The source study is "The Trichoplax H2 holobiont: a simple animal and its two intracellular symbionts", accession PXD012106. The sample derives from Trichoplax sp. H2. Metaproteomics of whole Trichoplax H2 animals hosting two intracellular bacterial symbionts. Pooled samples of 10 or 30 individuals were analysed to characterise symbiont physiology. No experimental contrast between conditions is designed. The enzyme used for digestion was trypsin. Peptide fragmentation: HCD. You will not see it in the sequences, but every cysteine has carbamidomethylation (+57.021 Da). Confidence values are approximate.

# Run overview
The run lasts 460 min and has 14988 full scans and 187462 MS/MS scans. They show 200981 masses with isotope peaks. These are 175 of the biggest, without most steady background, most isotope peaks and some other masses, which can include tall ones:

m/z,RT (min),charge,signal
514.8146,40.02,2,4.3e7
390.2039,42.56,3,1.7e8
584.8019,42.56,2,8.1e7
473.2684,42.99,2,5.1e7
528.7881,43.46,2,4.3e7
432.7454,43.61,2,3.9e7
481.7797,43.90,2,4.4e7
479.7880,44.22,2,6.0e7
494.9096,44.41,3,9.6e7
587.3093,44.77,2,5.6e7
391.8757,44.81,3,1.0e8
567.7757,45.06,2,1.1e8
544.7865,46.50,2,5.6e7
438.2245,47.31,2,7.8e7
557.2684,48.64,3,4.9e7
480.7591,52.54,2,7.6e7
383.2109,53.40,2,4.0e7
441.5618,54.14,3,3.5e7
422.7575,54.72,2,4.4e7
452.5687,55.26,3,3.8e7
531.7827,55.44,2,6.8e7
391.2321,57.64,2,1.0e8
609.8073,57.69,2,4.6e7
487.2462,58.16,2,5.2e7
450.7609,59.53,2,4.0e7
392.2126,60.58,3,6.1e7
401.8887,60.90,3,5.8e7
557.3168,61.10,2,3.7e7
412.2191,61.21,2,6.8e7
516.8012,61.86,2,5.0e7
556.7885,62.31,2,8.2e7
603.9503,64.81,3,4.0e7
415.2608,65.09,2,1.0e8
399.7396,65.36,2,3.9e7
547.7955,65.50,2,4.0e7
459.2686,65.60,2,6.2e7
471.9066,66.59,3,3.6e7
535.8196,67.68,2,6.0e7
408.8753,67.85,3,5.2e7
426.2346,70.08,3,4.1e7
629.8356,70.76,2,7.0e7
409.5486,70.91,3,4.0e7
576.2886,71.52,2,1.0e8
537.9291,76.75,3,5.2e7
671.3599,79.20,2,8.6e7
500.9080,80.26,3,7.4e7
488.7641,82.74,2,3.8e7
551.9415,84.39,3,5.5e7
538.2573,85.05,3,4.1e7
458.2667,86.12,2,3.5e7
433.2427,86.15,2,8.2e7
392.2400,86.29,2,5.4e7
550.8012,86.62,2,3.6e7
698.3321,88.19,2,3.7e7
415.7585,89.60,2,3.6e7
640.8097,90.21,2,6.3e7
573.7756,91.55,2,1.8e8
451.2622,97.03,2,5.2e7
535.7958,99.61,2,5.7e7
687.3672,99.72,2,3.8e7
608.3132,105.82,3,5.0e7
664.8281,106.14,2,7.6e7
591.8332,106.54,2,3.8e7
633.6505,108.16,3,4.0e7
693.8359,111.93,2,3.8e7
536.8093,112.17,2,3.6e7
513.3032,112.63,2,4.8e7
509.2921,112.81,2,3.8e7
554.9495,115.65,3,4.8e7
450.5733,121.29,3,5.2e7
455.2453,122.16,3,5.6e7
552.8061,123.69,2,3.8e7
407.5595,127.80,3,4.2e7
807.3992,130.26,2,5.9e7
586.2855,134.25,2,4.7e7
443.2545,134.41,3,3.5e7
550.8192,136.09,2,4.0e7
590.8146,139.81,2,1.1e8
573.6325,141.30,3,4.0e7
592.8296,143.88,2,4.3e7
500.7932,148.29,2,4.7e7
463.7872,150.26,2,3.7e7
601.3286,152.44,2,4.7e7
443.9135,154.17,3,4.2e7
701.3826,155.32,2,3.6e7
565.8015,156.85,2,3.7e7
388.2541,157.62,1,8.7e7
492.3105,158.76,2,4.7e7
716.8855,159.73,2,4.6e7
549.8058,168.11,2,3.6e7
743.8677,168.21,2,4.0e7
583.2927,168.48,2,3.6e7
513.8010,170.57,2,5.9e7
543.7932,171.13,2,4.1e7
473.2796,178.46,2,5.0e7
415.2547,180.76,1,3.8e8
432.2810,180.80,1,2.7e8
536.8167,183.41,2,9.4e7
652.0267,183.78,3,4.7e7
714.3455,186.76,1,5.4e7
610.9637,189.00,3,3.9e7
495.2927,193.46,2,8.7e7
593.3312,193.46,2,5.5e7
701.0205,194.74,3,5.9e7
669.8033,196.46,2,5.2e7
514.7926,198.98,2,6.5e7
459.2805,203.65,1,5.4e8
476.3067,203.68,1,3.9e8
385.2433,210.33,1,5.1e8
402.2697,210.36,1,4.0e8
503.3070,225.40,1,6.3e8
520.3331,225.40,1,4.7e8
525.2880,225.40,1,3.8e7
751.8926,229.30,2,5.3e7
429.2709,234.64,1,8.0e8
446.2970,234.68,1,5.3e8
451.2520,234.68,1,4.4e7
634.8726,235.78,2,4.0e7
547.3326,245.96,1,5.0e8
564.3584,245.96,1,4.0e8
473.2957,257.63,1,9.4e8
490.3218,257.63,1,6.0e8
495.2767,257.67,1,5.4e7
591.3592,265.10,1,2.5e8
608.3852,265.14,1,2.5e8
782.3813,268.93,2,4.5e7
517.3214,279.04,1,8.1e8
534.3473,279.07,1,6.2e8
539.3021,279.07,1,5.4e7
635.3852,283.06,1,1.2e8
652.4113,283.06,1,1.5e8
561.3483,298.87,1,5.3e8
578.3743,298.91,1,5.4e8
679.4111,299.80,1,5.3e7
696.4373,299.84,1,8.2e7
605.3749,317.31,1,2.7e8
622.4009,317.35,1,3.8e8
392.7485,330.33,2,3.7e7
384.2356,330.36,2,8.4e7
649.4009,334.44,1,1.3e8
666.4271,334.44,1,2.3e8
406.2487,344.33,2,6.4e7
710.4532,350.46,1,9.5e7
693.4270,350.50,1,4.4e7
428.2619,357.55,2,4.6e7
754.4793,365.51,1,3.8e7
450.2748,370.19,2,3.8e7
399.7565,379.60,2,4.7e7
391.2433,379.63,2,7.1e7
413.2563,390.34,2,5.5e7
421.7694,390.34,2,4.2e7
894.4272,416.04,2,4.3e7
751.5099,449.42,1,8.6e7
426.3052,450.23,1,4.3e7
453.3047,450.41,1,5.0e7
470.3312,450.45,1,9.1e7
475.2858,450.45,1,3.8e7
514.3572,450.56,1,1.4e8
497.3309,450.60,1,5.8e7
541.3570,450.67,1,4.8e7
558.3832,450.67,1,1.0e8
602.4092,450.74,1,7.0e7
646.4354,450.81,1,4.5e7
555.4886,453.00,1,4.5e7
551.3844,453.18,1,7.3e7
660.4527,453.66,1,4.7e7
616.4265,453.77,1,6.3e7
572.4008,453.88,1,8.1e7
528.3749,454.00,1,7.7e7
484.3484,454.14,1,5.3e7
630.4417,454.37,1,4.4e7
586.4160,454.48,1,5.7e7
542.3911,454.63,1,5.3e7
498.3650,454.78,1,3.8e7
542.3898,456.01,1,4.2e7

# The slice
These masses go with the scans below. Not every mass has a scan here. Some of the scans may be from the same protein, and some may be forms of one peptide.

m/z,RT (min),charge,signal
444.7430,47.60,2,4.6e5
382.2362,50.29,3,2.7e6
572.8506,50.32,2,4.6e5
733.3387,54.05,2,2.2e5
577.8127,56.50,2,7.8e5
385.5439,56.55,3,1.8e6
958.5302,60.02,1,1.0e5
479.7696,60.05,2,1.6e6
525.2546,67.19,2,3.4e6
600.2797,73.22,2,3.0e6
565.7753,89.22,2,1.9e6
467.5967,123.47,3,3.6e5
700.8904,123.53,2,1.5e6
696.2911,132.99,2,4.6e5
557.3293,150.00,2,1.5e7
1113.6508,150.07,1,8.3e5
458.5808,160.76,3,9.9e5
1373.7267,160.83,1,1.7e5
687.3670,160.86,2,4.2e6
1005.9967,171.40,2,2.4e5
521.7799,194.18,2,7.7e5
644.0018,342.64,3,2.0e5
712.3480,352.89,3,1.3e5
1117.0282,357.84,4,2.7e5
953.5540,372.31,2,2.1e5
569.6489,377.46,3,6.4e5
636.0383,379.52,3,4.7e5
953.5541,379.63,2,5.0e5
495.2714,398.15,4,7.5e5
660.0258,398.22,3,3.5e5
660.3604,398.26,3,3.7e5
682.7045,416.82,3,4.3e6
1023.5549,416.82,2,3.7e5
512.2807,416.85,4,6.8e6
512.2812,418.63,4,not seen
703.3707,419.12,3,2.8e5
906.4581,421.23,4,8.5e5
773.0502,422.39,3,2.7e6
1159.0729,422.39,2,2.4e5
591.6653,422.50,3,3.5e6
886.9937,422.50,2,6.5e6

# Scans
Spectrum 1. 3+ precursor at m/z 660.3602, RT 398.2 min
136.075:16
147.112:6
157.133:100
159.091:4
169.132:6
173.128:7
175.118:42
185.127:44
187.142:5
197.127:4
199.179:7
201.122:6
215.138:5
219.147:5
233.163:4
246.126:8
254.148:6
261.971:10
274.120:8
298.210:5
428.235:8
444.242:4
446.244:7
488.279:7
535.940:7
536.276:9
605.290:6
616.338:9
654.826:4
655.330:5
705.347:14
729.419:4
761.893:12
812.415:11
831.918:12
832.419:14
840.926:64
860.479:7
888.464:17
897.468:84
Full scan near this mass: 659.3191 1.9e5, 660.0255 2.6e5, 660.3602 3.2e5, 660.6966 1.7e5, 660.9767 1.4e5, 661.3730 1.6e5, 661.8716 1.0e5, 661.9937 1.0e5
Identified fragments:
136.075  imm. Y
157.133  a2
173.128  internal TV-28
175.118  y1
185.127  b2
187.142  internal TL-28
197.127  internal TL-18
201.122  internal TV
215.138  internal TL
298.210  b3
428.235  y3-18
446.244  y3
605.290  y9(2+)
654.826  y10(2+)
655.330  y10(2+) 13C
705.347  y11(2+)
761.893  y12(2+)
812.415  y13(2+)
831.918  y14-18(2+)
832.419  y14-17(2+)
840.926  y14(2+)
888.464  y15-18(2+)
897.468  y15(2+)
Leading candidate: AILGTLTVEEVYKDRDR isolated at M+1, firm
Protein: Band 7 domain-containing protein (TRIADDRAFT_28679, B3S497, Trichoplax adhaerens)

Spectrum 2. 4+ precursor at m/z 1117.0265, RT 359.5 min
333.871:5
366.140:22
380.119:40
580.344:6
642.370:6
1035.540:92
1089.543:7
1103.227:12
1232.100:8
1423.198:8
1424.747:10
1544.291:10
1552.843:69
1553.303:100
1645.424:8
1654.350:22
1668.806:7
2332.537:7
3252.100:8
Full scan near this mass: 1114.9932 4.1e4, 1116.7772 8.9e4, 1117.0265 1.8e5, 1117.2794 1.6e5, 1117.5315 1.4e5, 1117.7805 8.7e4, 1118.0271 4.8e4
Identified fragments: -
Leading candidate: unidentified

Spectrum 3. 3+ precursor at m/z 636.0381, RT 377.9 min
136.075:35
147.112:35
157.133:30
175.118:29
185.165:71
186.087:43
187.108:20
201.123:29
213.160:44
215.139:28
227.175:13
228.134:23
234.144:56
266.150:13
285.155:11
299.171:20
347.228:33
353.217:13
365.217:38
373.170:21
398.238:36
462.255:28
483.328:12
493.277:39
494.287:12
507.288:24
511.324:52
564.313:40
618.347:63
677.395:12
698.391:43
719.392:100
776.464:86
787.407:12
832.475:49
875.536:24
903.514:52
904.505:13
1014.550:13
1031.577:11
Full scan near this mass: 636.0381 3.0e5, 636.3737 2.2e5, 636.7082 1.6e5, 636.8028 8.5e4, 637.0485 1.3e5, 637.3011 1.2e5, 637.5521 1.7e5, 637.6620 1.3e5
Identified fragments:
147.112  y1
185.165  a2
186.087  internal GQ
201.123  internal IS
213.160  b2
215.139  internal LT
228.134  internal VQ
234.144  y2
266.150  internal PPA
285.155  internal VGQ
299.171  internal GQL
347.228  y3
365.217  internal PPAV
373.170  internal TGVD
398.238  b4
462.255  y4
483.328  a5
493.277  internal PPAVQ
507.288  y10-18(2+)
511.324  b5
564.313  internal PPAVQA
618.347  y6
698.391  y14(2+)
719.392  y7
776.464  b8
832.475  y8
875.536  b9
903.514  y9
1014.550  y10-17
1031.577  y10
Leading candidate: LVGQLPPAVQALTGVDISK, firm
Protein: Band 7 domain-containing protein (TRIADDRAFT_28679, B3S497, Trichoplax adhaerens)

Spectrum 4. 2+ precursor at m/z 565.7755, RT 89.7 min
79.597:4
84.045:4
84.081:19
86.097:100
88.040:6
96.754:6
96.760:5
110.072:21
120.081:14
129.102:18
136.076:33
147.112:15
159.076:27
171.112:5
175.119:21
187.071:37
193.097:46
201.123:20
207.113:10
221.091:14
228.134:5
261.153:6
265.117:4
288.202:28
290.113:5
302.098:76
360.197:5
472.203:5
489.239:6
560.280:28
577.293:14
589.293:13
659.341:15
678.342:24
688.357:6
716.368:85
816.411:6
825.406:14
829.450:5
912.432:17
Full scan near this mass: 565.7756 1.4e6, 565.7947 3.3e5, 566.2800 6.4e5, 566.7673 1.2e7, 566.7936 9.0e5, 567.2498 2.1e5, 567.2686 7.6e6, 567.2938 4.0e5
Identified fragments:
84.045  imm. E-18
86.097  imm. L/I
88.040  a1
159.076  a2
171.112  internal IG
175.119  y1
187.071  b2
228.134  internal GVA
302.098  b3
360.197  y3
472.203  b5
489.239  y4
560.280  y5
659.341  y6
716.368  y7
829.450  y8
Leading candidate: DADIGVAEANR, firm
Protein: Band 7 domain-containing protein (TRIADDRAFT_28679, B3S497, Trichoplax adhaerens)

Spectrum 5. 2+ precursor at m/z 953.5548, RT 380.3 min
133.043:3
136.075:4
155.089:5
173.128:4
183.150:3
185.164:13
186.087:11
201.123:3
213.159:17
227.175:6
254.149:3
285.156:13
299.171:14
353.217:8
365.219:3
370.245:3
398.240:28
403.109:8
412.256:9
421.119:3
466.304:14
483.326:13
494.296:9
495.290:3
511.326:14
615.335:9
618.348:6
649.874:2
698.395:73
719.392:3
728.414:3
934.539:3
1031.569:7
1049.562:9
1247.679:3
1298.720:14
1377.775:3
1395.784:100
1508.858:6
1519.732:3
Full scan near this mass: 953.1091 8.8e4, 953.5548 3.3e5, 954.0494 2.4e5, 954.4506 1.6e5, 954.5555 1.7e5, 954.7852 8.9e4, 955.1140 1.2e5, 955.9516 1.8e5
Same neutral mass as scan 3, in a different charge state, but 2 min later. Shared peaks include that scan's b2, b4, b5, y6, y7, y10 and y14(2+).
Identified fragments:
173.128  internal IS-28
185.164  a2
186.087  internal GQ
201.123  internal IS
213.159  b2
285.156  internal VGQ
299.171  internal GQL
365.219  internal PPAV
370.245  a4
398.240  b4
412.256  internal VQAL
483.326  a5
494.296  b5-17
511.326  b5
618.348  y6
649.874  y13(2+)
698.395  y14(2+)
719.392  y7
1031.569  y10
1298.720  y13
1377.775  y14-18
1395.784  y14
1508.858  y15
Leading candidate: LVGQLPPAVQALTGVDISK, good
Protein: Band 7 domain-containing protein (TRIADDRAFT_28679, B3S497, Trichoplax adhaerens)

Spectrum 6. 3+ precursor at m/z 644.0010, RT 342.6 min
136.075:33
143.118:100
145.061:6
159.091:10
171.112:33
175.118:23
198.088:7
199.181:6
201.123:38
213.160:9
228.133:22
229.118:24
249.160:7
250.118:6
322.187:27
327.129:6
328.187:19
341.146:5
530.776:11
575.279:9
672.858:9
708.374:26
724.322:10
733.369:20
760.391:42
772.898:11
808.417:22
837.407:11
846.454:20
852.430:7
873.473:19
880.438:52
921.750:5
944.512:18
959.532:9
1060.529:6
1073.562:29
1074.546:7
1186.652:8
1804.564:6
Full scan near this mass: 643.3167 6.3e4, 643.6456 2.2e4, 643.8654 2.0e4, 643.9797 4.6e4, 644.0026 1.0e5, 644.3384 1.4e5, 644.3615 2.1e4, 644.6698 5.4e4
Identified fragments:
143.118  a2
145.061  internal GS
171.112  b2
175.118  y1
228.133  b3
575.279  y5
672.858  y13(2+)
708.374  y14(2+)
760.391  y7
772.898  y15(2+)
808.417  y16(2+)
873.473  y8
880.438  y18(2+)
944.512  y9
1073.562  y10
1186.652  y11
Leading candidate: AVGSAEASAIEAIGKAEAER, firm
Protein: Band 7 domain-containing protein (TRIADDRAFT_28679, B3S497, Trichoplax adhaerens)

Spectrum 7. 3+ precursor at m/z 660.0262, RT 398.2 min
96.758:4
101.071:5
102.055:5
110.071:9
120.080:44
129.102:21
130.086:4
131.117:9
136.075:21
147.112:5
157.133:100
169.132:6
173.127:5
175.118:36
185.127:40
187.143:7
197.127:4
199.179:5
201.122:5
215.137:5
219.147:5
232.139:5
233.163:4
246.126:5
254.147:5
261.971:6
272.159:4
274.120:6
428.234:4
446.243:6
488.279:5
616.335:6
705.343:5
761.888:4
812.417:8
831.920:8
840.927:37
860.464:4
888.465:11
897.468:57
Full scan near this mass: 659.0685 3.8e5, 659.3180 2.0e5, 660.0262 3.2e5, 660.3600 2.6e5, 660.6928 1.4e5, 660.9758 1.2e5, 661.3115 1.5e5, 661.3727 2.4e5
Identified fragments:
102.055  imm. E
136.075  imm. Y
157.133  a2
173.127  internal TV-28
175.118  y1
185.127  b2
187.143  internal TL-28
197.127  internal TL-18
201.122  internal TV
215.137  internal TL
254.147  internal LGT-18
272.159  internal LGT
428.234  y3-18
446.243  y3
705.343  y11(2+)
761.888  y12(2+)
812.417  y13(2+)
831.920  y14-18(2+)
840.927  y14(2+)
888.465  y15-18(2+)
897.468  y15(2+)
Leading candidate: AILGTLTVEEVYKDRDR, good
Protein: Band 7 domain-containing protein (TRIADDRAFT_28679, B3S497, Trichoplax adhaerens)

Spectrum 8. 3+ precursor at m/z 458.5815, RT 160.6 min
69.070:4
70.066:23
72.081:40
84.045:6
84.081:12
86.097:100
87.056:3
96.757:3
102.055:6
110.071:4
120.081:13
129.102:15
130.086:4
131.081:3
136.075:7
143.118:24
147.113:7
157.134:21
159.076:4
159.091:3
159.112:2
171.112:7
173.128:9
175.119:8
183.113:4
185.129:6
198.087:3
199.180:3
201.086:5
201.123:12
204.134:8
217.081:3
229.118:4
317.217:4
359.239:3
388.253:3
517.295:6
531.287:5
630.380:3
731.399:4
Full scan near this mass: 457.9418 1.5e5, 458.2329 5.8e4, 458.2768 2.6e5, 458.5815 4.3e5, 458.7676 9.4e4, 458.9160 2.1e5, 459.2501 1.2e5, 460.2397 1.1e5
Compared with scan 6, the neutral mass is about 556.26 Da lighter. Shared peaks include that scan's b2. Moved by the same mass: that scan's y7 to 204.134 (y2 here), y8 to 317.217 (y3 here), y9 to 388.253 (y4 here), y10 to 517.295 (y5 here), y11 to 630.380 (y6 here).
Identified fragments:
72.081  imm. V
84.045  imm. E-18
84.081  imm. K-17
86.097  imm. L/I
102.055  imm. E
129.102  y1-18
130.086  y1-17
131.081  internal SA-28
143.118  a2
147.113  y1
157.134  internal AI-28
159.076  internal SA
159.112  y3(2+)
171.112  b2
185.129  internal AI
201.086  internal AE
204.134  y2
317.217  y3
388.253  y4
517.295  y5
630.380  y6
Leading candidate: AVGSAEASAIEAIGK, firm
Protein: Band 7 domain-containing protein (TRIADDRAFT_28679, B3S497, Trichoplax adhaerens)

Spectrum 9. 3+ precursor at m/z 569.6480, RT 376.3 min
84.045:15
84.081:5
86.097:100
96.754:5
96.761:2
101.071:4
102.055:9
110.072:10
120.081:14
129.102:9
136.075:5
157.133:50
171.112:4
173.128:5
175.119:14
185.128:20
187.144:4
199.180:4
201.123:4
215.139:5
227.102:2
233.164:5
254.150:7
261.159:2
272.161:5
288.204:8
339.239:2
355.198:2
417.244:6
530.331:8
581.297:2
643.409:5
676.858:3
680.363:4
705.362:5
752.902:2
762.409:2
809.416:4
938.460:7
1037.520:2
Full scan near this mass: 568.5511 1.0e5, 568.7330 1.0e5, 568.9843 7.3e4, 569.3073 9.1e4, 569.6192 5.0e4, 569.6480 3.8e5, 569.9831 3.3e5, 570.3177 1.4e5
Compared with scan 7, the neutral mass is about 271.13 Da lighter. Shared peaks include that scan's b2 and y1. Moved by the same mass, divided by the ion's charge: that scan's y13(2+) to 676.858 (y11(2+) here), y14(2+) to 705.362 (y12(2+) here).
Identified fragments:
84.045  imm. E-18
84.081  imm. K-17
86.097  imm. L/I
102.055  imm. E
136.075  imm. Y
157.133  a2
171.112  internal LG
173.128  internal TV-28
175.119  y1
185.128  b2
187.144  internal TL-28
201.123  internal TV
215.139  internal TL
254.150  internal LGT-18
272.161  internal LGT
581.297  y4
676.858  y11(2+)
680.363  y5
705.362  y12(2+)
752.902  y13-18(2+)
809.416  y6
938.460  y7
1037.520  y8
Leading candidate: AILGTLTVEEVYKDR, firm
Protein: Band 7 domain-containing protein (TRIADDRAFT_28679, B3S497, Trichoplax adhaerens)

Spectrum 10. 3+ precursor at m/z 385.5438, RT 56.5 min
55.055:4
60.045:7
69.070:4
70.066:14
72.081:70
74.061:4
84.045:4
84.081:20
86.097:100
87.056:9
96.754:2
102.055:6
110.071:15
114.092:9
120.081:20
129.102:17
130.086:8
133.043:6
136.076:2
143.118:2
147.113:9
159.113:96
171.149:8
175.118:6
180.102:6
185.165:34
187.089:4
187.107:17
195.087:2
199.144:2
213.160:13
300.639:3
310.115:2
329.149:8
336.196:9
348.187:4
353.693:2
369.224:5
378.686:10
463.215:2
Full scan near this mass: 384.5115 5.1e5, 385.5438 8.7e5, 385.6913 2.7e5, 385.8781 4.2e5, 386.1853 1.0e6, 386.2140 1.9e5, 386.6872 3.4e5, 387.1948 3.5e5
Identified fragments:
60.045  a1
72.081  imm. V
74.061  y1(2+)
84.081  imm. K-17
86.097  imm. L/I
110.071  imm. H
129.102  y1-18
130.086  y1-17
147.113  y1
159.113  a2
171.149  internal VV-28
185.165  internal VL-28
187.107  b2
195.087  internal GH
199.144  internal VV
213.160  internal VL
300.639  y6(2+)
310.115  internal GHD
329.149  y7(2+)
348.187  y4
378.686  y8(2+)
463.215  y5
Leading candidate: SVLVVGHDGSGK, firm
Protein: Dynein light intermediate chain (TRIADDRAFT_52490, B3RIQ6, Trichoplax adhaerens)

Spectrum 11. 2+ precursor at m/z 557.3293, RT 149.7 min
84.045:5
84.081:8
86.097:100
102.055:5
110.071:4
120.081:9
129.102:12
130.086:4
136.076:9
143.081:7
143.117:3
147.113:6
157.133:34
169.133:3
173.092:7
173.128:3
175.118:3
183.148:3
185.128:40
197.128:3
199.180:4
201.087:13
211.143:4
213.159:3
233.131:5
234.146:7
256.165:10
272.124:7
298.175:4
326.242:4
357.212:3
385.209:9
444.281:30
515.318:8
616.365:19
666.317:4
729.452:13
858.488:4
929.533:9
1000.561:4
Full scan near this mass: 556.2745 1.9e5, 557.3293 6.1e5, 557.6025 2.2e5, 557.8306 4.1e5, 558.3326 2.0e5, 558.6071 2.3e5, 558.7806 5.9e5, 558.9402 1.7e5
Identified fragments:
84.045  imm. E-18
84.081  imm. K-17
86.097  imm. L/I
102.055  imm. E
129.102  y1-18
130.086  y1-17
143.081  internal AA
147.113  y1
157.133  a2
173.092  internal TA
183.148  internal PL-28
185.128  b2
201.087  internal AE
211.143  internal PL
234.146  y2
256.165  b3
272.124  internal AAE
298.175  internal PLS
357.212  a4
385.209  b4
444.281  y4
515.318  y5
616.365  y6
729.452  y7
858.488  y8
929.533  y9
1000.561  y10
Leading candidate: IAAEITAPLSK, firm
Protein: Band 7 domain-containing protein (TRIADDRAFT_28679, B3S497, Trichoplax adhaerens)

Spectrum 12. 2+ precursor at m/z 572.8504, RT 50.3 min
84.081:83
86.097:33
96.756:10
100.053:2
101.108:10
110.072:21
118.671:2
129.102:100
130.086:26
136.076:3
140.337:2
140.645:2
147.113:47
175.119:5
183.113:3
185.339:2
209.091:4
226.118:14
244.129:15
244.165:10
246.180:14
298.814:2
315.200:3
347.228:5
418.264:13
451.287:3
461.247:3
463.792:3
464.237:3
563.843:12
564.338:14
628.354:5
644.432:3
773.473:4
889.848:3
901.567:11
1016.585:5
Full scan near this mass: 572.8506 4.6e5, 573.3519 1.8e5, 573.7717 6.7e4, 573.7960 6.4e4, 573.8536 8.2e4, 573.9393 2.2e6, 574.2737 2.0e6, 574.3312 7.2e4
Identified fragments:
84.081  imm. K-17
86.097  imm. L/I
101.108  a1
129.102  y1-18
130.086  y1-17
147.113  y1
226.118  b2-18
244.129  b2
246.180  y2
347.228  y3
418.264  y4
451.287  y8(2+)
563.843  parent-18(2+)
564.338  parent-17(2+)
644.432  y6
773.473  y7
901.567  y8
1016.585  y9
Leading candidate: KDKELIATVK, firm
Protein: Band 7 domain-containing protein (TRIADDRAFT_28679, B3S497, Trichoplax adhaerens)

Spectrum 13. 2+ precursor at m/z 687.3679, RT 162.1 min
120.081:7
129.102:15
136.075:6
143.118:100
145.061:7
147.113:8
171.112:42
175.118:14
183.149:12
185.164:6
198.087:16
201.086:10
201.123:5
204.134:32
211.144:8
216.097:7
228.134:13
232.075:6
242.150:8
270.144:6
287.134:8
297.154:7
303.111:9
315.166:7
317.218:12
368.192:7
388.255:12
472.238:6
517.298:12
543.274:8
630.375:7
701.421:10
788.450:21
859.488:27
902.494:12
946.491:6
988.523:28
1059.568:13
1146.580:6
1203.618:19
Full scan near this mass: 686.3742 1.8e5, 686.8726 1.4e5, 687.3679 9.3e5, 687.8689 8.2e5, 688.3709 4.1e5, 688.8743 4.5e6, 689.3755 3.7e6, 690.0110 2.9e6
Same neutral mass as scan 8, at another charge, but 2 min later. The peaks in common include that scan's b2, y1, y2, y3, y4, y5 and y6.
Identified fragments:
129.102  y1-18
143.118  a2
145.061  internal GS
147.113  y1
171.112  b2
198.087  internal GSA-18
201.086  internal AE
204.134  y2
216.097  internal GSA
228.134  b3
242.150  internal AIG
297.154  b4-18
315.166  b4
317.218  y3
368.192  b5-18
388.255  y4
517.298  y5
630.375  y6
701.421  y7
788.450  y8
859.488  y9
988.523  y10
1059.568  y11
1203.618  y13
Leading candidate: AVGSAEASAIEAIGK, firm
Protein: Band 7 domain-containing protein (TRIADDRAFT_28679, B3S497, Trichoplax adhaerens)

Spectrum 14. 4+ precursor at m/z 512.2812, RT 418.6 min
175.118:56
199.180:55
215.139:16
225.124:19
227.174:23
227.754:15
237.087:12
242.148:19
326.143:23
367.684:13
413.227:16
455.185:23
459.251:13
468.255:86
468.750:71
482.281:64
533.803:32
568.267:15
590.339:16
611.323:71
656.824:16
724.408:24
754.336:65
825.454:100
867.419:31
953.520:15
Identified fragments:
175.118  y1
199.180  internal II-28
215.139  internal TL
227.174  internal II
242.148  internal LQ
326.143  b3
413.227  y7(2+)
455.185  b4
468.255  y8-18(2+)
468.750  y8-17(2+)
482.281  y4
533.803  y9(2+)
568.267  b5
590.339  y10(2+)
611.323  y5
724.408  y6
754.336  b7
825.454  y7
867.419  b8
953.520  y8
Leading candidate: STHEIEGIILQTLEGHLR, firm
Protein: Band 7 domain-containing protein (TRIADDRAFT_28679, B3S497, Trichoplax adhaerens)

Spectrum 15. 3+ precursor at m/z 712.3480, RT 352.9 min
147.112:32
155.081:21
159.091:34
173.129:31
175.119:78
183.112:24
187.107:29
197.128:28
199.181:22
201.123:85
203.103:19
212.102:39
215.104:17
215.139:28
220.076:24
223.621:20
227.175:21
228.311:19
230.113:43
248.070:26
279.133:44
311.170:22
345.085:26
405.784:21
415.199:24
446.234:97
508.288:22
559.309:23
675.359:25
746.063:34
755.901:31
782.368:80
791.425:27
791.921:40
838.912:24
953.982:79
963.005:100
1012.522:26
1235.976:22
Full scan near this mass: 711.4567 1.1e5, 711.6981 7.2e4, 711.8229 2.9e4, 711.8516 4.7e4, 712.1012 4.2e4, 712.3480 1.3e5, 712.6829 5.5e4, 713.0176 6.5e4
Identified fragments: -
Leading candidate: not identified

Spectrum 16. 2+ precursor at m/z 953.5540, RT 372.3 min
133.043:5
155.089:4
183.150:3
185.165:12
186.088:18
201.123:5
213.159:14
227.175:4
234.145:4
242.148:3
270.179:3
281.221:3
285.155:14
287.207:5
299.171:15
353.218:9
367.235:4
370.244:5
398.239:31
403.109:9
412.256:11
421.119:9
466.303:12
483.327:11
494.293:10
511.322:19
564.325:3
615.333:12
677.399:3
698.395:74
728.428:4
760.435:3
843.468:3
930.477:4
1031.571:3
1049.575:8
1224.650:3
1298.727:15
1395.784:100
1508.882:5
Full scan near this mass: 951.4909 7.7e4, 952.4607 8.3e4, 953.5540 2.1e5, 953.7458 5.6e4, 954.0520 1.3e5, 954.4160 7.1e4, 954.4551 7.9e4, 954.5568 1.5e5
Same neutral mass as scan 3, in a different charge state, but 6 min earlier. The peaks in common include scan 3's b2, b4, b5, y2, y10 and y14(2+).
Identified fragments:
185.165  a2
186.088  internal GQ
201.123  internal IS
213.159  b2
234.145  y2
242.148  internal QL
270.179  b3
285.155  internal VGQ
299.171  internal GQL
370.244  a4
398.239  b4
412.256  internal VQAL
483.327  a5
494.293  b5-17
511.322  b5
698.395  y14(2+)
1031.571  y10
1298.727  y13
1395.784  y14
Leading candidate: LVGQLPPAVQALTGVDISK, good
Protein: Band 7 domain-containing protein (TRIADDRAFT_28679, B3S497, Trichoplax adhaerens)

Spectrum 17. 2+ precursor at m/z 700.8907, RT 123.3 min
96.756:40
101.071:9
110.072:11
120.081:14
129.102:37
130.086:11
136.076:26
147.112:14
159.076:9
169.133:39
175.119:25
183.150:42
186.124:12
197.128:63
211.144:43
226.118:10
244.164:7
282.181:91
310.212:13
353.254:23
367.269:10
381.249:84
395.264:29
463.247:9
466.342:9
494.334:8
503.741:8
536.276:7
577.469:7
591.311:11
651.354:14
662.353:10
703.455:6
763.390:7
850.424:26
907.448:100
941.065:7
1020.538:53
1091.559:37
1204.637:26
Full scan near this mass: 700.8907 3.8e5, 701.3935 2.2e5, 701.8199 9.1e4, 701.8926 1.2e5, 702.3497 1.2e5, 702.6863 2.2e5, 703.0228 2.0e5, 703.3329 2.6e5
Identified fragments:
129.102  y1-18
130.086  y1-17
147.112  y1
169.133  a2
183.150  internal PL-28
197.128  b2
211.144  internal PL
282.181  internal PLA
310.212  b3
353.254  a4
381.249  b4
395.264  internal PLAI
463.247  y4
494.334  b5
591.311  y6
651.354  y14(2+)
662.353  y7
763.390  y8
850.424  y9
907.448  y10
1020.538  y11
1091.559  y12
1204.637  y13
Leading candidate: VPLAIGSTAGATTNK, firm
Protein: Dynein light intermediate chain (TRIADDRAFT_52490, B3RIQ6, Trichoplax adhaerens)

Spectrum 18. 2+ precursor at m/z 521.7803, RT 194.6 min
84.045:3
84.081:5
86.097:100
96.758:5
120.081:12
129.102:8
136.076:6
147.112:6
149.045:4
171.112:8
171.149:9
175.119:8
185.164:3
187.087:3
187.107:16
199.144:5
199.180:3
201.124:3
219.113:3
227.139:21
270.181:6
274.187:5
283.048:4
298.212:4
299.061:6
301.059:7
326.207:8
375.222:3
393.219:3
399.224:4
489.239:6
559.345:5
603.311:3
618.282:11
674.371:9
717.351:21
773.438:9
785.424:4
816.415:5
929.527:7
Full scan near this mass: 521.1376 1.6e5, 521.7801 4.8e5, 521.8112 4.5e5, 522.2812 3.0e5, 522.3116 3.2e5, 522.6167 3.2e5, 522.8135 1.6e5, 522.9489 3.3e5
Identified fragments:
84.045  imm. E-18
86.097  imm. L/I
175.119  y1
199.144  a2
227.139  b2
298.212  a3
326.207  b3
489.239  y4
618.282  y5
717.351  y6
816.415  y7
Leading candidate: [+42.0106]-ALVVEQADR, firm
Protein: Dynein light intermediate chain (TRIADDRAFT_52490, B3RIQ6, Trichoplax adhaerens)
Probable second peptide in the scan: LGVVDALVEK/2 at m/z 521.81, with y1 147.112, b2 171.112, b3 270.181, y3 375.222, y5 559.345, y6 674.371, y7 773.438, y9 929.527

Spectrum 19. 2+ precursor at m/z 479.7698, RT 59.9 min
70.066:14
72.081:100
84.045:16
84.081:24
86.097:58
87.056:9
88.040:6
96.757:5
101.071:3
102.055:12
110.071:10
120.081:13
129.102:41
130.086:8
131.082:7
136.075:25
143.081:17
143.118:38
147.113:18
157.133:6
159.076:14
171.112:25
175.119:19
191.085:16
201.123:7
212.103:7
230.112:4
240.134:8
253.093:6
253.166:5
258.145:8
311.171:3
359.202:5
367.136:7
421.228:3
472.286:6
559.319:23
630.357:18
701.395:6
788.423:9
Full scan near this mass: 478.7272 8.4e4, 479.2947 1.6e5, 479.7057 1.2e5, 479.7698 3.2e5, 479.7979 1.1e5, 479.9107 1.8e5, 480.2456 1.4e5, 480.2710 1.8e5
Identified fragments:
70.066  imm. P
72.081  imm. V
86.097  imm. L/I
131.082  internal AS-28
143.081  internal AA
143.118  a2
159.076  internal AS
171.112  b2
175.119  y1
201.123  internal SI
212.103  internal ASA-18
230.112  internal ASA
240.134  b3-18
258.145  b3
311.171  b4-18
359.202  y3
421.228  y9-18(2+)
472.286  y4
559.319  y5
630.357  y6
701.395  y7
788.423  y8
Leading candidate: VASAASISPR, firm
Protein: Dynein light intermediate chain (TRIADDRAFT_52490, B3RIQ6, Trichoplax adhaerens)

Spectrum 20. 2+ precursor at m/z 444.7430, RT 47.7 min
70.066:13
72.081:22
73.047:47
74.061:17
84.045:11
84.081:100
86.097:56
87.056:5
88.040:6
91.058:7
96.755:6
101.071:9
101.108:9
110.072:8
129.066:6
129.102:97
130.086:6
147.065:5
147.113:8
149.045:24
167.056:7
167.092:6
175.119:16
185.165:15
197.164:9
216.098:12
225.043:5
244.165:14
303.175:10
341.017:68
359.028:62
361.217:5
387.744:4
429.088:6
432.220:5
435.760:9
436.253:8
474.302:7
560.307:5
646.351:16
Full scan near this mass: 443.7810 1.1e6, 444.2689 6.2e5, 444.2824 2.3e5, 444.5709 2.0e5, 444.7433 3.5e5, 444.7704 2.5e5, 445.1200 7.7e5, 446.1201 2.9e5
Identified fragments:
70.066  imm. P
74.061  a1
84.081  imm. K-17
86.097  imm. L/I
87.056  imm. N
101.108  imm. K
129.102  y1-18
130.086  y1-17
147.113  y1
216.098  b2
244.165  y2
560.307  y6
Leading candidate: TNLSSAAPK, firm
Protein: Dynein light intermediate chain (TRIADDRAFT_52490, B3RIQ6, Trichoplax adhaerens)

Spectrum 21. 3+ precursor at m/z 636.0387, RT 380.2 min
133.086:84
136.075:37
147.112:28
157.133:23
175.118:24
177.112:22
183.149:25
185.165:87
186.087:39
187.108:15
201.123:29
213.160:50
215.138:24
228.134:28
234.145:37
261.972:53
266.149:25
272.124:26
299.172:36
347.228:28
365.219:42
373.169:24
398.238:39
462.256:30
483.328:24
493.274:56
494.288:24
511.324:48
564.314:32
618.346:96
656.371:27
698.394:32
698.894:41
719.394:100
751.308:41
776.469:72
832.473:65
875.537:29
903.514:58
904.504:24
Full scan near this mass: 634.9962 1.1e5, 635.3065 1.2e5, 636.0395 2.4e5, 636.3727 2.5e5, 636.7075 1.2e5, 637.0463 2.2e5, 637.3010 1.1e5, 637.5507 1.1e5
The same neutral mass as scan 5, at another charge and at about the same time. Recurring here: scan 5's b2, b4, b5, y6, y7 and y14(2+).
Identified fragments:
147.112  y1
185.165  a2
186.087  internal GQ
201.123  internal IS
213.160  b2
215.138  internal LT
228.134  internal VQ
234.145  y2
266.149  internal PPA
272.124  internal GVD
299.172  internal GQL
347.228  y3
365.219  internal PPAV
373.169  internal TGVD
398.238  b4
462.256  y4
483.328  a5
493.274  internal PPAVQ
511.324  b5
564.314  internal PPAVQA
618.346  y6
698.394  y14(2+)
698.894  y14(2+) 13C
719.394  y7
776.469  b8
832.473  y8
875.537  b9
903.514  y9
Leading candidate: LVGQLPPAVQALTGVDISK, firm
Protein: Band 7 domain-containing protein (TRIADDRAFT_28679, B3S497, Trichoplax adhaerens)

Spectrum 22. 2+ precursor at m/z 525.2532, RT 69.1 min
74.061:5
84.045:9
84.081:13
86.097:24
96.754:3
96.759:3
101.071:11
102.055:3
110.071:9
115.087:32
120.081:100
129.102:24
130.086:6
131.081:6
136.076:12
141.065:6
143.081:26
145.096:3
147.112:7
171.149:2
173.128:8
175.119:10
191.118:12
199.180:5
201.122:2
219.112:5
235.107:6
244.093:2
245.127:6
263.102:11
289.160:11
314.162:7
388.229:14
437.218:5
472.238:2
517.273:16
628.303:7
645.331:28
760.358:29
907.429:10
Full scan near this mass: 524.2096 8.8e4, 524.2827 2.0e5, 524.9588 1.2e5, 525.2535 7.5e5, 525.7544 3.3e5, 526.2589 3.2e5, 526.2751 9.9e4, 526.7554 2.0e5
Identified fragments:
84.045  imm. E-18
101.071  imm. Q
102.055  imm. E
115.087  a2
120.081  imm. F
143.081  b2
175.119  y1
191.118  internal AF-28
219.112  internal AF
235.107  internal FD-28
244.093  internal DQ
263.102  internal FD
289.160  y2
314.162  y5-18(2+)
388.229  y3
517.273  y4
628.303  y5-17
645.331  y5
760.358  y6
907.429  y7
Leading candidate: AAFDQEVNR, firm
Protein: Band 7 domain-containing protein (TRIADDRAFT_28679, B3S497, Trichoplax adhaerens)

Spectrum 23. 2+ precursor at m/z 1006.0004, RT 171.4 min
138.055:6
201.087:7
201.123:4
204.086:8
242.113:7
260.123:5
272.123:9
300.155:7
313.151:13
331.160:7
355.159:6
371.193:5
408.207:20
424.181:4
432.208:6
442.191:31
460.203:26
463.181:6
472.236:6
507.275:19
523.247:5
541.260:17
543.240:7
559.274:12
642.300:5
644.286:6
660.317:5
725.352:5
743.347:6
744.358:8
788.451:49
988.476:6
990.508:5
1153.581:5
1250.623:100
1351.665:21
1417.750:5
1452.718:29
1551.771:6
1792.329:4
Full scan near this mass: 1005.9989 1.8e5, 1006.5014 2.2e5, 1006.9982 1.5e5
Identified fragments:
201.087  internal AE
201.123  internal VT
242.113  b3-18
260.123  b3
272.123  internal AAE
300.155  internal AEV
313.151  b4-18
331.160  b4
371.193  internal AAEV
408.207  y4
432.208  a5
442.191  b5-18
460.203  b5
463.181  internal PYSD
507.275  y5
541.260  b6-18
559.274  b6
660.317  b7
788.451  y8
990.508  y10
1153.581  y11
1250.623  y12
1351.665  y13
1452.718  y14
Leading candidate: STAAEVTTPYSDPAIVSSSK, fair

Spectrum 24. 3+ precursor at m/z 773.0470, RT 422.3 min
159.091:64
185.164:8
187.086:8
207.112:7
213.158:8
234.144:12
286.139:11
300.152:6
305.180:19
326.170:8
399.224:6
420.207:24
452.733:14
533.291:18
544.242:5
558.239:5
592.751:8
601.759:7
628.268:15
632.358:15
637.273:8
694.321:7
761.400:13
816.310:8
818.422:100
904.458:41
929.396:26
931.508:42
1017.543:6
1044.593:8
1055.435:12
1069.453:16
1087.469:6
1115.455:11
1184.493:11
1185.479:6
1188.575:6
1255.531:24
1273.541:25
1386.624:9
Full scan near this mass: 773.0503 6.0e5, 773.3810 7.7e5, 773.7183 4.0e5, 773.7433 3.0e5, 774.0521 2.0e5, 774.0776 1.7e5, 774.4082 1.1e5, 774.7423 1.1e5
Identified fragments:
159.091  imm. W
185.164  internal VL-28
207.112  a2
213.158  internal VL
234.144  y2
286.139  internal GEV
300.152  internal LGE
305.180  y3
399.224  internal LGEV
420.207  y4
533.291  y5
558.239  b9(2+)
592.751  b10-18(2+)
601.759  b10(2+)
628.268  b11-18(2+)
632.358  y6
637.273  b11(2+)
761.400  y7
816.310  b7
818.422  y8
929.396  b8
931.508  y9
1044.593  y10
1184.493  b10-18
1255.531  b11-18
1273.541  b11
1386.624  b12
Leading candidate: SFAEHEDLWSAILGEVLDASK, firm
Protein: Dynein light intermediate chain (TRIADDRAFT_52490, B3RIQ6, Trichoplax adhaerens)

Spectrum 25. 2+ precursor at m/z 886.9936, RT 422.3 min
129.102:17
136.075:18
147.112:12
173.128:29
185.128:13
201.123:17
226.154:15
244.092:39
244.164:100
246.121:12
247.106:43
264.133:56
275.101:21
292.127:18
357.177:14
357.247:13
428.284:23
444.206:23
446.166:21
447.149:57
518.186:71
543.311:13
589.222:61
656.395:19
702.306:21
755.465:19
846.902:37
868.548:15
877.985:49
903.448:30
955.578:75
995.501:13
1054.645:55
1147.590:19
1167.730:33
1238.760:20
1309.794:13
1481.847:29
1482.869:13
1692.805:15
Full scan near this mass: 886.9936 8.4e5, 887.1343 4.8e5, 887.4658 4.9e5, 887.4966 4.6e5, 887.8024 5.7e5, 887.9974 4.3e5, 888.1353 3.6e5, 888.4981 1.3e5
Identified fragments:
129.102  y1-18
136.075  imm. Y
147.112  y1
173.128  internal SL-28
185.128  internal AL
201.123  internal SL
226.154  y2-18
244.092  internal GDA
244.164  y2
264.133  a2
275.101  b2-17
292.127  b2
357.247  y3
428.284  y4
446.166  b4-18
447.149  b4-17
518.186  b5-17
543.311  y5
589.222  b6-17
656.395  y6
702.306  b7-17
755.465  y7
868.548  y8
877.985  parent-18(2+)
955.578  y9
1054.645  y10
1167.730  y11
1238.760  y12
1309.794  y13
1481.847  y15
Leading candidate: QYGDAALVSLVLDALPK, firm
Protein: Band 7 domain-containing protein (TRIADDRAFT_28679, B3S497, Trichoplax adhaerens)

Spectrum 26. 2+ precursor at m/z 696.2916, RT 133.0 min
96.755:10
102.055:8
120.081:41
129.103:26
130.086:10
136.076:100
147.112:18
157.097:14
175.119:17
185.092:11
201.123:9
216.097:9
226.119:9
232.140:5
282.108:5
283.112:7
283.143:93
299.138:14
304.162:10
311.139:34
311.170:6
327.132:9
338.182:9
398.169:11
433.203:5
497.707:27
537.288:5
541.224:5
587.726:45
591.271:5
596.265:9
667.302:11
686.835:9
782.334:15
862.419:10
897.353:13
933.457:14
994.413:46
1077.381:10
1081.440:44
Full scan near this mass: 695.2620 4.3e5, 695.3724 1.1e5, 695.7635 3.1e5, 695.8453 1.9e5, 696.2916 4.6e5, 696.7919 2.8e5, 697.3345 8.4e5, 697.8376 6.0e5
Identified fragments:
102.055  imm. E
120.081  imm. F
136.076  imm. Y
157.097  internal SP-28
175.119  y1
185.092  internal SP
283.143  a2
304.162  y2
311.139  b2
398.169  b3
433.203  y3
497.707  y8(2+)
541.224  y9(2+)
596.265  y4
667.302  y5
782.334  y6
897.353  y7
994.413  y8
1081.440  y9
Leading candidate: YFSPDDAYEER, firm
Protein: Dynein light intermediate chain (TRIADDRAFT_52490, B3RIQ6, Trichoplax adhaerens)

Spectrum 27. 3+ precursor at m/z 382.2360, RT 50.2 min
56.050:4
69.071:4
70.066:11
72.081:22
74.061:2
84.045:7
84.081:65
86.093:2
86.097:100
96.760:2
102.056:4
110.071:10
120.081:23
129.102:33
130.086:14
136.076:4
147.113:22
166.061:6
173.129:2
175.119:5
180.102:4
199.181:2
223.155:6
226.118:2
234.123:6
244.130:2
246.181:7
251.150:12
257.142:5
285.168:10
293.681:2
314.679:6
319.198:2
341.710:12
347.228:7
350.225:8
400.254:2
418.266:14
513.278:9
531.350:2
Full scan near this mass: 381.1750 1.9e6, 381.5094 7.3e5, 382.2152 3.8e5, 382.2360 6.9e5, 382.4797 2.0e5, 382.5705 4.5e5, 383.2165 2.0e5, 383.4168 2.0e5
The same neutral mass as scan 12, in a different charge state and at about the same time. Shared peaks include scan 12's b2, y1, y2, y3 and y4.
Identified fragments:
72.081  imm. V
74.061  y1(2+)
84.045  imm. E-18
84.081  imm. K-17
86.097  imm. L/I
102.056  imm. E
129.102  y1-18
130.086  y1-17
147.113  y1
226.118  b2-18
244.130  b2
246.181  y2
347.228  y3
400.254  y4-18
418.266  y4
531.350  y5
Leading candidate: KDKELIATVK, firm
Protein: Band 7 domain-containing protein (TRIADDRAFT_28679, B3S497, Trichoplax adhaerens)

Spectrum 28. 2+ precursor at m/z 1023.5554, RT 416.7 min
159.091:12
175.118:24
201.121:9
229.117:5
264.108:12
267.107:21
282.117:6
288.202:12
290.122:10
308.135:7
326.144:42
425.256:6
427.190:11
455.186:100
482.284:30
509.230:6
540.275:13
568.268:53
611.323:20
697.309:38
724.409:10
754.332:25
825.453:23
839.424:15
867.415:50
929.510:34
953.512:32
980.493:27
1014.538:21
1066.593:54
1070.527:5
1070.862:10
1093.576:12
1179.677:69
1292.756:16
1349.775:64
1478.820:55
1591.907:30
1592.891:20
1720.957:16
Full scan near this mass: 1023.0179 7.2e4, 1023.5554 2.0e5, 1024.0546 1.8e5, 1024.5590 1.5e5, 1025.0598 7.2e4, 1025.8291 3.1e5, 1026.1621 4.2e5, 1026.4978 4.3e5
The same neutral mass as scan 14, at another charge, but 2 min earlier. The peaks in common include scan 14's b7, b8, y1, y4, y5, y6, y7 and y8.
Identified fragments:
175.118  y1
267.107  internal HE
288.202  y2
308.135  b3-18
326.144  b3
425.256  y3
427.190  a4
455.186  b4
482.284  y4
509.230  internal HEIE
540.275  a5
568.268  b5
611.323  y5
697.309  b6
724.409  y6
754.332  b7
825.453  y7
839.424  a8
867.415  b8
929.510  y16(2+)
953.512  y8
980.493  b9
1014.538  parent-18(2+)
1066.593  y9
1093.576  b10
1179.677  y10
1292.756  y11
1349.775  y12
1478.820  y13
1591.907  y14
1720.957  y15
Leading candidate: STHEIEGIILQTLEGHLR, firm
Protein: Band 7 domain-containing protein (TRIADDRAFT_28679, B3S497, Trichoplax adhaerens)

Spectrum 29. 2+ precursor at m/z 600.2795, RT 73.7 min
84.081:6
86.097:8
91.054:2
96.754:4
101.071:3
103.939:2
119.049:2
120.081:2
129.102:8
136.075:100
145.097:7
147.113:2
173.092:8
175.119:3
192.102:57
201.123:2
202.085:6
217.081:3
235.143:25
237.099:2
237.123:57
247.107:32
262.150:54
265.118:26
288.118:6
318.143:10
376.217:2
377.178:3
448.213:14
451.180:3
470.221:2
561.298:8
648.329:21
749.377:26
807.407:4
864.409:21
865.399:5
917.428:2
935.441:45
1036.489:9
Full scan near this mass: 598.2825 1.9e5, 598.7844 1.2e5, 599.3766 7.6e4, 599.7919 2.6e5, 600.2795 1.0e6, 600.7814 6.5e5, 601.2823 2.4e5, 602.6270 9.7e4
Identified fragments:
86.097  imm. L/I
136.075  imm. Y
145.097  internal TA-28
173.092  internal TA
175.119  y1
201.123  internal SI
217.081  internal DT
237.123  a2
247.107  b2-18
262.150  y2
265.118  b2
288.118  internal TAD
318.143  b3-18
377.178  y3
448.213  y4
451.180  b4
561.298  y5
648.329  y6
749.377  y7
864.409  y8
917.428  y9-18
935.441  y9
1036.489  y10
Leading candidate: YTADTSIADSR, firm
Protein: Band 7 domain-containing protein (TRIADDRAFT_28679, B3S497, Trichoplax adhaerens)

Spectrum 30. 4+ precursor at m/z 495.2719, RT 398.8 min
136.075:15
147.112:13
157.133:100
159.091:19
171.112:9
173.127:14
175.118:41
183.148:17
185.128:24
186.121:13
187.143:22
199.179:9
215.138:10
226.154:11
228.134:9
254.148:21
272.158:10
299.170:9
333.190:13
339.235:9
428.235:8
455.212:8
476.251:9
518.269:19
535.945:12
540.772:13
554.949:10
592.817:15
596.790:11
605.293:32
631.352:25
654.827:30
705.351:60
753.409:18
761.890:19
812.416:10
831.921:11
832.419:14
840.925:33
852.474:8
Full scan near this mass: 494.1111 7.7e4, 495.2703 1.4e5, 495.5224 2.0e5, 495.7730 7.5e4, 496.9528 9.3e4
The same neutral mass as scan 7, in a different charge state. Recurring here: scan 7's b2, y1, y11(2+), y12(2+), y13(2+) and y14(2+).
Identified fragments:
136.075  imm. Y
157.133  a2
171.112  internal LG
175.118  y1
185.128  b2
187.143  internal TL-28
215.138  internal TL
254.148  internal LGT-18
272.158  internal LGT
428.235  y3-18
476.251  y7(2+)
540.772  y8(2+)
605.293  y9(2+)
654.827  y10(2+)
705.351  y11(2+)
761.890  y12(2+)
812.416  y13(2+)
831.921  y14-18(2+)
832.419  y14-17(2+)
840.925  y14(2+)
Leading candidate: AILGTLTVEEVYKDRDR, firm
Protein: Band 7 domain-containing protein (TRIADDRAFT_28679, B3S497, Trichoplax adhaerens)

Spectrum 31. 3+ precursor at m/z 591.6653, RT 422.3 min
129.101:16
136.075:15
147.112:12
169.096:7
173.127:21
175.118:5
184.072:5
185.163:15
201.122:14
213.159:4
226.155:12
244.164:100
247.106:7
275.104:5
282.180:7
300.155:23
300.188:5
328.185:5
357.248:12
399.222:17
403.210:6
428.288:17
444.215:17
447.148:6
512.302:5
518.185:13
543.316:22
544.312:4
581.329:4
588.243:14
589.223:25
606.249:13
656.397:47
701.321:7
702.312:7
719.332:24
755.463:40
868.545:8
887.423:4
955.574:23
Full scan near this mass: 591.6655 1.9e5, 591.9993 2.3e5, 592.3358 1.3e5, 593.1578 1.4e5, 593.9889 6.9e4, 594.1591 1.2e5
Same neutral mass as scan 25, in a different charge state and at about the same time. Recurring here: that scan's y2, y3, y4, y5, y6, y7, y8 and y9.
Identified fragments:
129.101  y1-18
136.075  imm. Y
147.112  y1
173.127  internal SL-28
185.163  internal LV-28
201.122  internal SL
213.159  internal LV
226.155  y2-18
244.164  y2
275.104  b2-17
282.180  internal ALP
300.155  internal LDA
300.188  internal LVS
328.185  internal VLD
357.248  y3
399.222  internal VLDA
428.288  y4
447.148  b4-17
518.185  b5-17
543.316  y5
588.243  b6-18
589.223  b6-17
606.249  b6
656.397  y6
701.321  b7-18
702.312  b7-17
719.332  b7
755.463  y7
868.545  y8
887.423  b9-18
955.574  y9
Leading candidate: QYGDAALVSLVLDALPK, firm
Protein: Band 7 domain-containing protein (TRIADDRAFT_28679, B3S497, Trichoplax adhaerens)

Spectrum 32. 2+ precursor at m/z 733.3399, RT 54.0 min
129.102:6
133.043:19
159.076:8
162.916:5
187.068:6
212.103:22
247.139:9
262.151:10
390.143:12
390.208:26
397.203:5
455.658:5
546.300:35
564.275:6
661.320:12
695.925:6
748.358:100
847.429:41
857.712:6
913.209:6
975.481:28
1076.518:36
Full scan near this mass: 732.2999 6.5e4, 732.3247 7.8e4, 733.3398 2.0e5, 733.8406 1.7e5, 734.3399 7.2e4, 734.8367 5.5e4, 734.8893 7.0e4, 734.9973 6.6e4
Identified fragments:
133.043  imm. C(cam)
159.076  b2
212.103  b3-18
262.151  y2
390.143  b4
390.208  y3
546.300  y5
661.320  y6
748.358  y7
847.429  y8
975.481  y9
1076.518  y10
Leading candidate: GTACTQVSDGVQSR, firm
Protein: Arrestin C-terminal-like domain-containing protein (TRIADDRAFT_56649, B3RYR4, Trichoplax adhaerens)

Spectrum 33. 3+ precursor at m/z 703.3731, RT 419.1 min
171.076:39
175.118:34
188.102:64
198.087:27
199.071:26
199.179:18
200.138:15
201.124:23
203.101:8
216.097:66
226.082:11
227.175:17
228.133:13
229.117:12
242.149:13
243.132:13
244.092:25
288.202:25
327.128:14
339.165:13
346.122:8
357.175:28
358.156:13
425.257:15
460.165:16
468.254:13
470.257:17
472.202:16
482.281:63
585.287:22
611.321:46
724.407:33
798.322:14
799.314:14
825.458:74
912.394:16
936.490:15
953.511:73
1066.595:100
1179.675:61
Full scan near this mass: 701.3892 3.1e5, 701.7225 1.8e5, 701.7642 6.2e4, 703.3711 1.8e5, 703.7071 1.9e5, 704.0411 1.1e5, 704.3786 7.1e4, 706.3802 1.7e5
Identified fragments:
175.118  y1
188.102  a2
198.087  b2-18
199.071  b2-17
199.179  internal II-28
200.138  internal NI-28
201.124  internal DI-28
216.097  b2
226.082  internal EN-18
227.175  internal II
228.133  internal NI
229.117  internal DI
242.149  internal LQ
243.132  internal IE
244.092  internal EN
288.202  y2
327.128  b3-18
339.165  internal IEN-18
346.122  internal TED
357.175  internal IEN
425.257  y3
460.165  b4
468.254  y8-18(2+)
470.257  internal IENI
472.202  internal DIEN
482.281  y4
611.321  y5
724.407  y6
798.322  b7-18
825.458  y7
912.394  b8-17
936.490  y8-17
953.511  y8
1066.595  y9
1179.675  y10
Leading candidate: NTEDIENIILQTLEGHLR, firm
Protein: a variant or close relative of Band 7 domain-containing protein (TRIADDRAFT_28679, B3S497, Trichoplax adhaerens)

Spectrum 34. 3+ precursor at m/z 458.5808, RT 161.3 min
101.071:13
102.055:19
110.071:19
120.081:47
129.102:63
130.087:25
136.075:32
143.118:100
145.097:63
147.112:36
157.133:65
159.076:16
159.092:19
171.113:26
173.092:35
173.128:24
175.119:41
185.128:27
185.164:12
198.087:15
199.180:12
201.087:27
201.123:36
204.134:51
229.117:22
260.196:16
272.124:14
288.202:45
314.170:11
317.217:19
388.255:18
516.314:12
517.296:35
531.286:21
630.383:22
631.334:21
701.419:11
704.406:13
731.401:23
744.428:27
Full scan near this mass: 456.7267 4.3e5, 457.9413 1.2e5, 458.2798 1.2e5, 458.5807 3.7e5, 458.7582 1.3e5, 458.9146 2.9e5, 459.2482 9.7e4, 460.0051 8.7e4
Same neutral mass as scan 13, at another charge. The peaks in common include scan 13's b2, y1, y2, y3, y4, y5, y6 and y7.
Identified fragments:
102.055  imm. E
129.102  y1-18
130.087  y1-17
143.118  a2
147.112  y1
171.113  b2
204.134  y2
272.124  internal AEA
314.170  internal AIE
317.217  y3
388.255  y4
517.296  y5
630.383  y6
701.419  y7
Leading candidate: AVGSAEASAIEAIGK, firm
Protein: Band 7 domain-containing protein (TRIADDRAFT_28679, B3S497, Trichoplax adhaerens)

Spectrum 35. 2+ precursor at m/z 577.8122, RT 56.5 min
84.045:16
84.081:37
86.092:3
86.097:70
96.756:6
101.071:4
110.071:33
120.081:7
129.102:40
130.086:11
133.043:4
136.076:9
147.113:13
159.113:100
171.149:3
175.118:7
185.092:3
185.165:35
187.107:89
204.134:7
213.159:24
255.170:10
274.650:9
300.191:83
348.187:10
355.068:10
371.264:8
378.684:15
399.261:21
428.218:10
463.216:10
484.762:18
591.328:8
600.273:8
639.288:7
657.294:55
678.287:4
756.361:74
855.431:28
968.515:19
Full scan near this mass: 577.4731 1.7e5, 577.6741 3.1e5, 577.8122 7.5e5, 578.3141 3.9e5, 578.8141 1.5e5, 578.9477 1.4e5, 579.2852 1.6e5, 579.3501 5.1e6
The same neutral mass as scan 10, in a different charge state and at about the same time. Shared peaks include scan 10's b2, y1, y4, y5 and y8(2+).
Identified fragments:
84.081  imm. K-17
86.097  imm. L/I
110.071  imm. H
129.102  y1-18
130.086  y1-17
147.113  y1
159.113  a2
185.165  internal VL-28
187.107  b2
204.134  y2
213.159  internal VL
300.191  b3
348.187  y4
371.264  a4
378.684  y8(2+)
399.261  b4
428.218  y9(2+)
463.216  y5
484.762  y10(2+)
600.273  y6
639.288  y7-18
657.294  y7
756.361  y8
855.431  y9
968.515  y10
Leading candidate: SVLVVGHDGSGK, firm
Protein: Dynein light intermediate chain (TRIADDRAFT_52490, B3RIQ6, Trichoplax adhaerens)

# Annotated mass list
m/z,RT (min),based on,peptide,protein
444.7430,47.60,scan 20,TNLSSAAPK,Dynein light intermediate chain (B3RIQ6)
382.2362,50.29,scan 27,KDKELIATVK,Band 7 domain-containing protein (B3S497)
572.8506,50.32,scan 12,KDKELIATVK,Band 7 domain-containing protein (B3S497)
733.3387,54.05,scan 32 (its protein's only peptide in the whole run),GTACTQVSDGVQSR,Arrestin C-terminal-like domain-containing protein (B3RYR4) (rests on one peptide)
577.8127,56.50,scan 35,SVLVVGHDGSGK,Dynein light intermediate chain (B3RIQ6)
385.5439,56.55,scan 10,SVLVVGHDGSGK,Dynein light intermediate chain (B3RIQ6)
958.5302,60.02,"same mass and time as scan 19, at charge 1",VASAASISPR,Dynein light intermediate chain (B3RIQ6)
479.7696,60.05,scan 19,VASAASISPR,Dynein light intermediate chain (B3RIQ6)
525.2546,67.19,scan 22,AAFDQEVNR,Band 7 domain-containing protein (B3S497)
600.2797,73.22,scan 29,YTADTSIADSR,Band 7 domain-containing protein (B3S497)
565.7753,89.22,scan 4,DADIGVAEANR,Band 7 domain-containing protein (B3S497)
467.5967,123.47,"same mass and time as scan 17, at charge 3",VPLAIGSTAGATTNK,Dynein light intermediate chain (B3RIQ6)
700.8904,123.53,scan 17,VPLAIGSTAGATTNK,Dynein light intermediate chain (B3RIQ6)
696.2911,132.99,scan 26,YFSPDDAYEER,Dynein light intermediate chain (B3RIQ6)
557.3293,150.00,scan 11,IAAEITAPLSK,Band 7 domain-containing protein (B3S497)
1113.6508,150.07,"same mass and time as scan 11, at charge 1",IAAEITAPLSK,Band 7 domain-containing protein (B3S497)
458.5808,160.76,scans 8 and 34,AVGSAEASAIEAIGK,Band 7 domain-containing protein (B3S497)
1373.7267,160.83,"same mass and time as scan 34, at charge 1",AVGSAEASAIEAIGK,Band 7 domain-containing protein (B3S497)
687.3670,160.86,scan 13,AVGSAEASAIEAIGK,Band 7 domain-containing protein (B3S497)
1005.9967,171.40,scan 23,STAAEVTTPYSDPAIVSSSK (uncertain),-
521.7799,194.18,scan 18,[+42.0106]-ALVVEQADR,Dynein light intermediate chain (B3RIQ6)
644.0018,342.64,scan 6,AVGSAEASAIEAIGKAEAER,Band 7 domain-containing protein (B3S497)
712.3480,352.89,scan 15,no label,-
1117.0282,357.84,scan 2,no label,-
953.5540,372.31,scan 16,LVGQLPPAVQALTGVDISK,Band 7 domain-containing protein (B3S497)
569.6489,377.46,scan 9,AILGTLTVEEVYKDR,Band 7 domain-containing protein (B3S497)
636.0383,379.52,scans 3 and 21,LVGQLPPAVQALTGVDISK,Band 7 domain-containing protein (B3S497)
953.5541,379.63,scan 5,LVGQLPPAVQALTGVDISK,Band 7 domain-containing protein (B3S497)
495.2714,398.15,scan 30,AILGTLTVEEVYKDRDR,Band 7 domain-containing protein (B3S497)
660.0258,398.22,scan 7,AILGTLTVEEVYKDRDR,Band 7 domain-containing protein (B3S497)
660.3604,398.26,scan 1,AILGTLTVEEVYKDRDR isolated at M+1,Band 7 domain-containing protein (B3S497)
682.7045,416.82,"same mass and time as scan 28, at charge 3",STHEIEGIILQTLEGHLR,Band 7 domain-containing protein (B3S497)
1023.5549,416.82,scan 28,STHEIEGIILQTLEGHLR,Band 7 domain-containing protein (B3S497)
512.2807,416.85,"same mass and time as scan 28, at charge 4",STHEIEGIILQTLEGHLR,Band 7 domain-containing protein (B3S497)
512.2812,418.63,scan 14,STHEIEGIILQTLEGHLR,Band 7 domain-containing protein (B3S497)
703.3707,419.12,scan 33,NTEDIENIILQTLEGHLR,a variant or close relative of Band 7 domain-containing protein (B3S497)
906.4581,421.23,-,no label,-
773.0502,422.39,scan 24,SFAEHEDLWSAILGEVLDASK,Dynein light intermediate chain (B3RIQ6)
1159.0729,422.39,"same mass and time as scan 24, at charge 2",SFAEHEDLWSAILGEVLDASK,Dynein light intermediate chain (B3RIQ6)
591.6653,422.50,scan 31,QYGDAALVSLVLDALPK,Band 7 domain-containing protein (B3S497)
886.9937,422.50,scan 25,QYGDAALVSLVLDALPK,Band 7 domain-containing protein (B3S497)

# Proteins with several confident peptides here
- Scans 1, 3, 4, 5, 6, 7, 8, 9, 11, 12, 13, 14, 16, 21, 22, 25, 27, 28, 29, 30, 31, 33 and 34: 13 peptides of Band 7 domain-containing protein (TRIADDRAFT_28679, B3S497, Trichoplax adhaerens) or of its close relatives.
- Scans 10, 17, 18, 19, 20, 24, 26 and 35: 7 peptides of Dynein light intermediate chain (TRIADDRAFT_52490, B3RIQ6, Trichoplax adhaerens). These scans cover residues 2-10, 13-33, 41-52, 259-269, 355-364 and 372-395 of its 503 residues.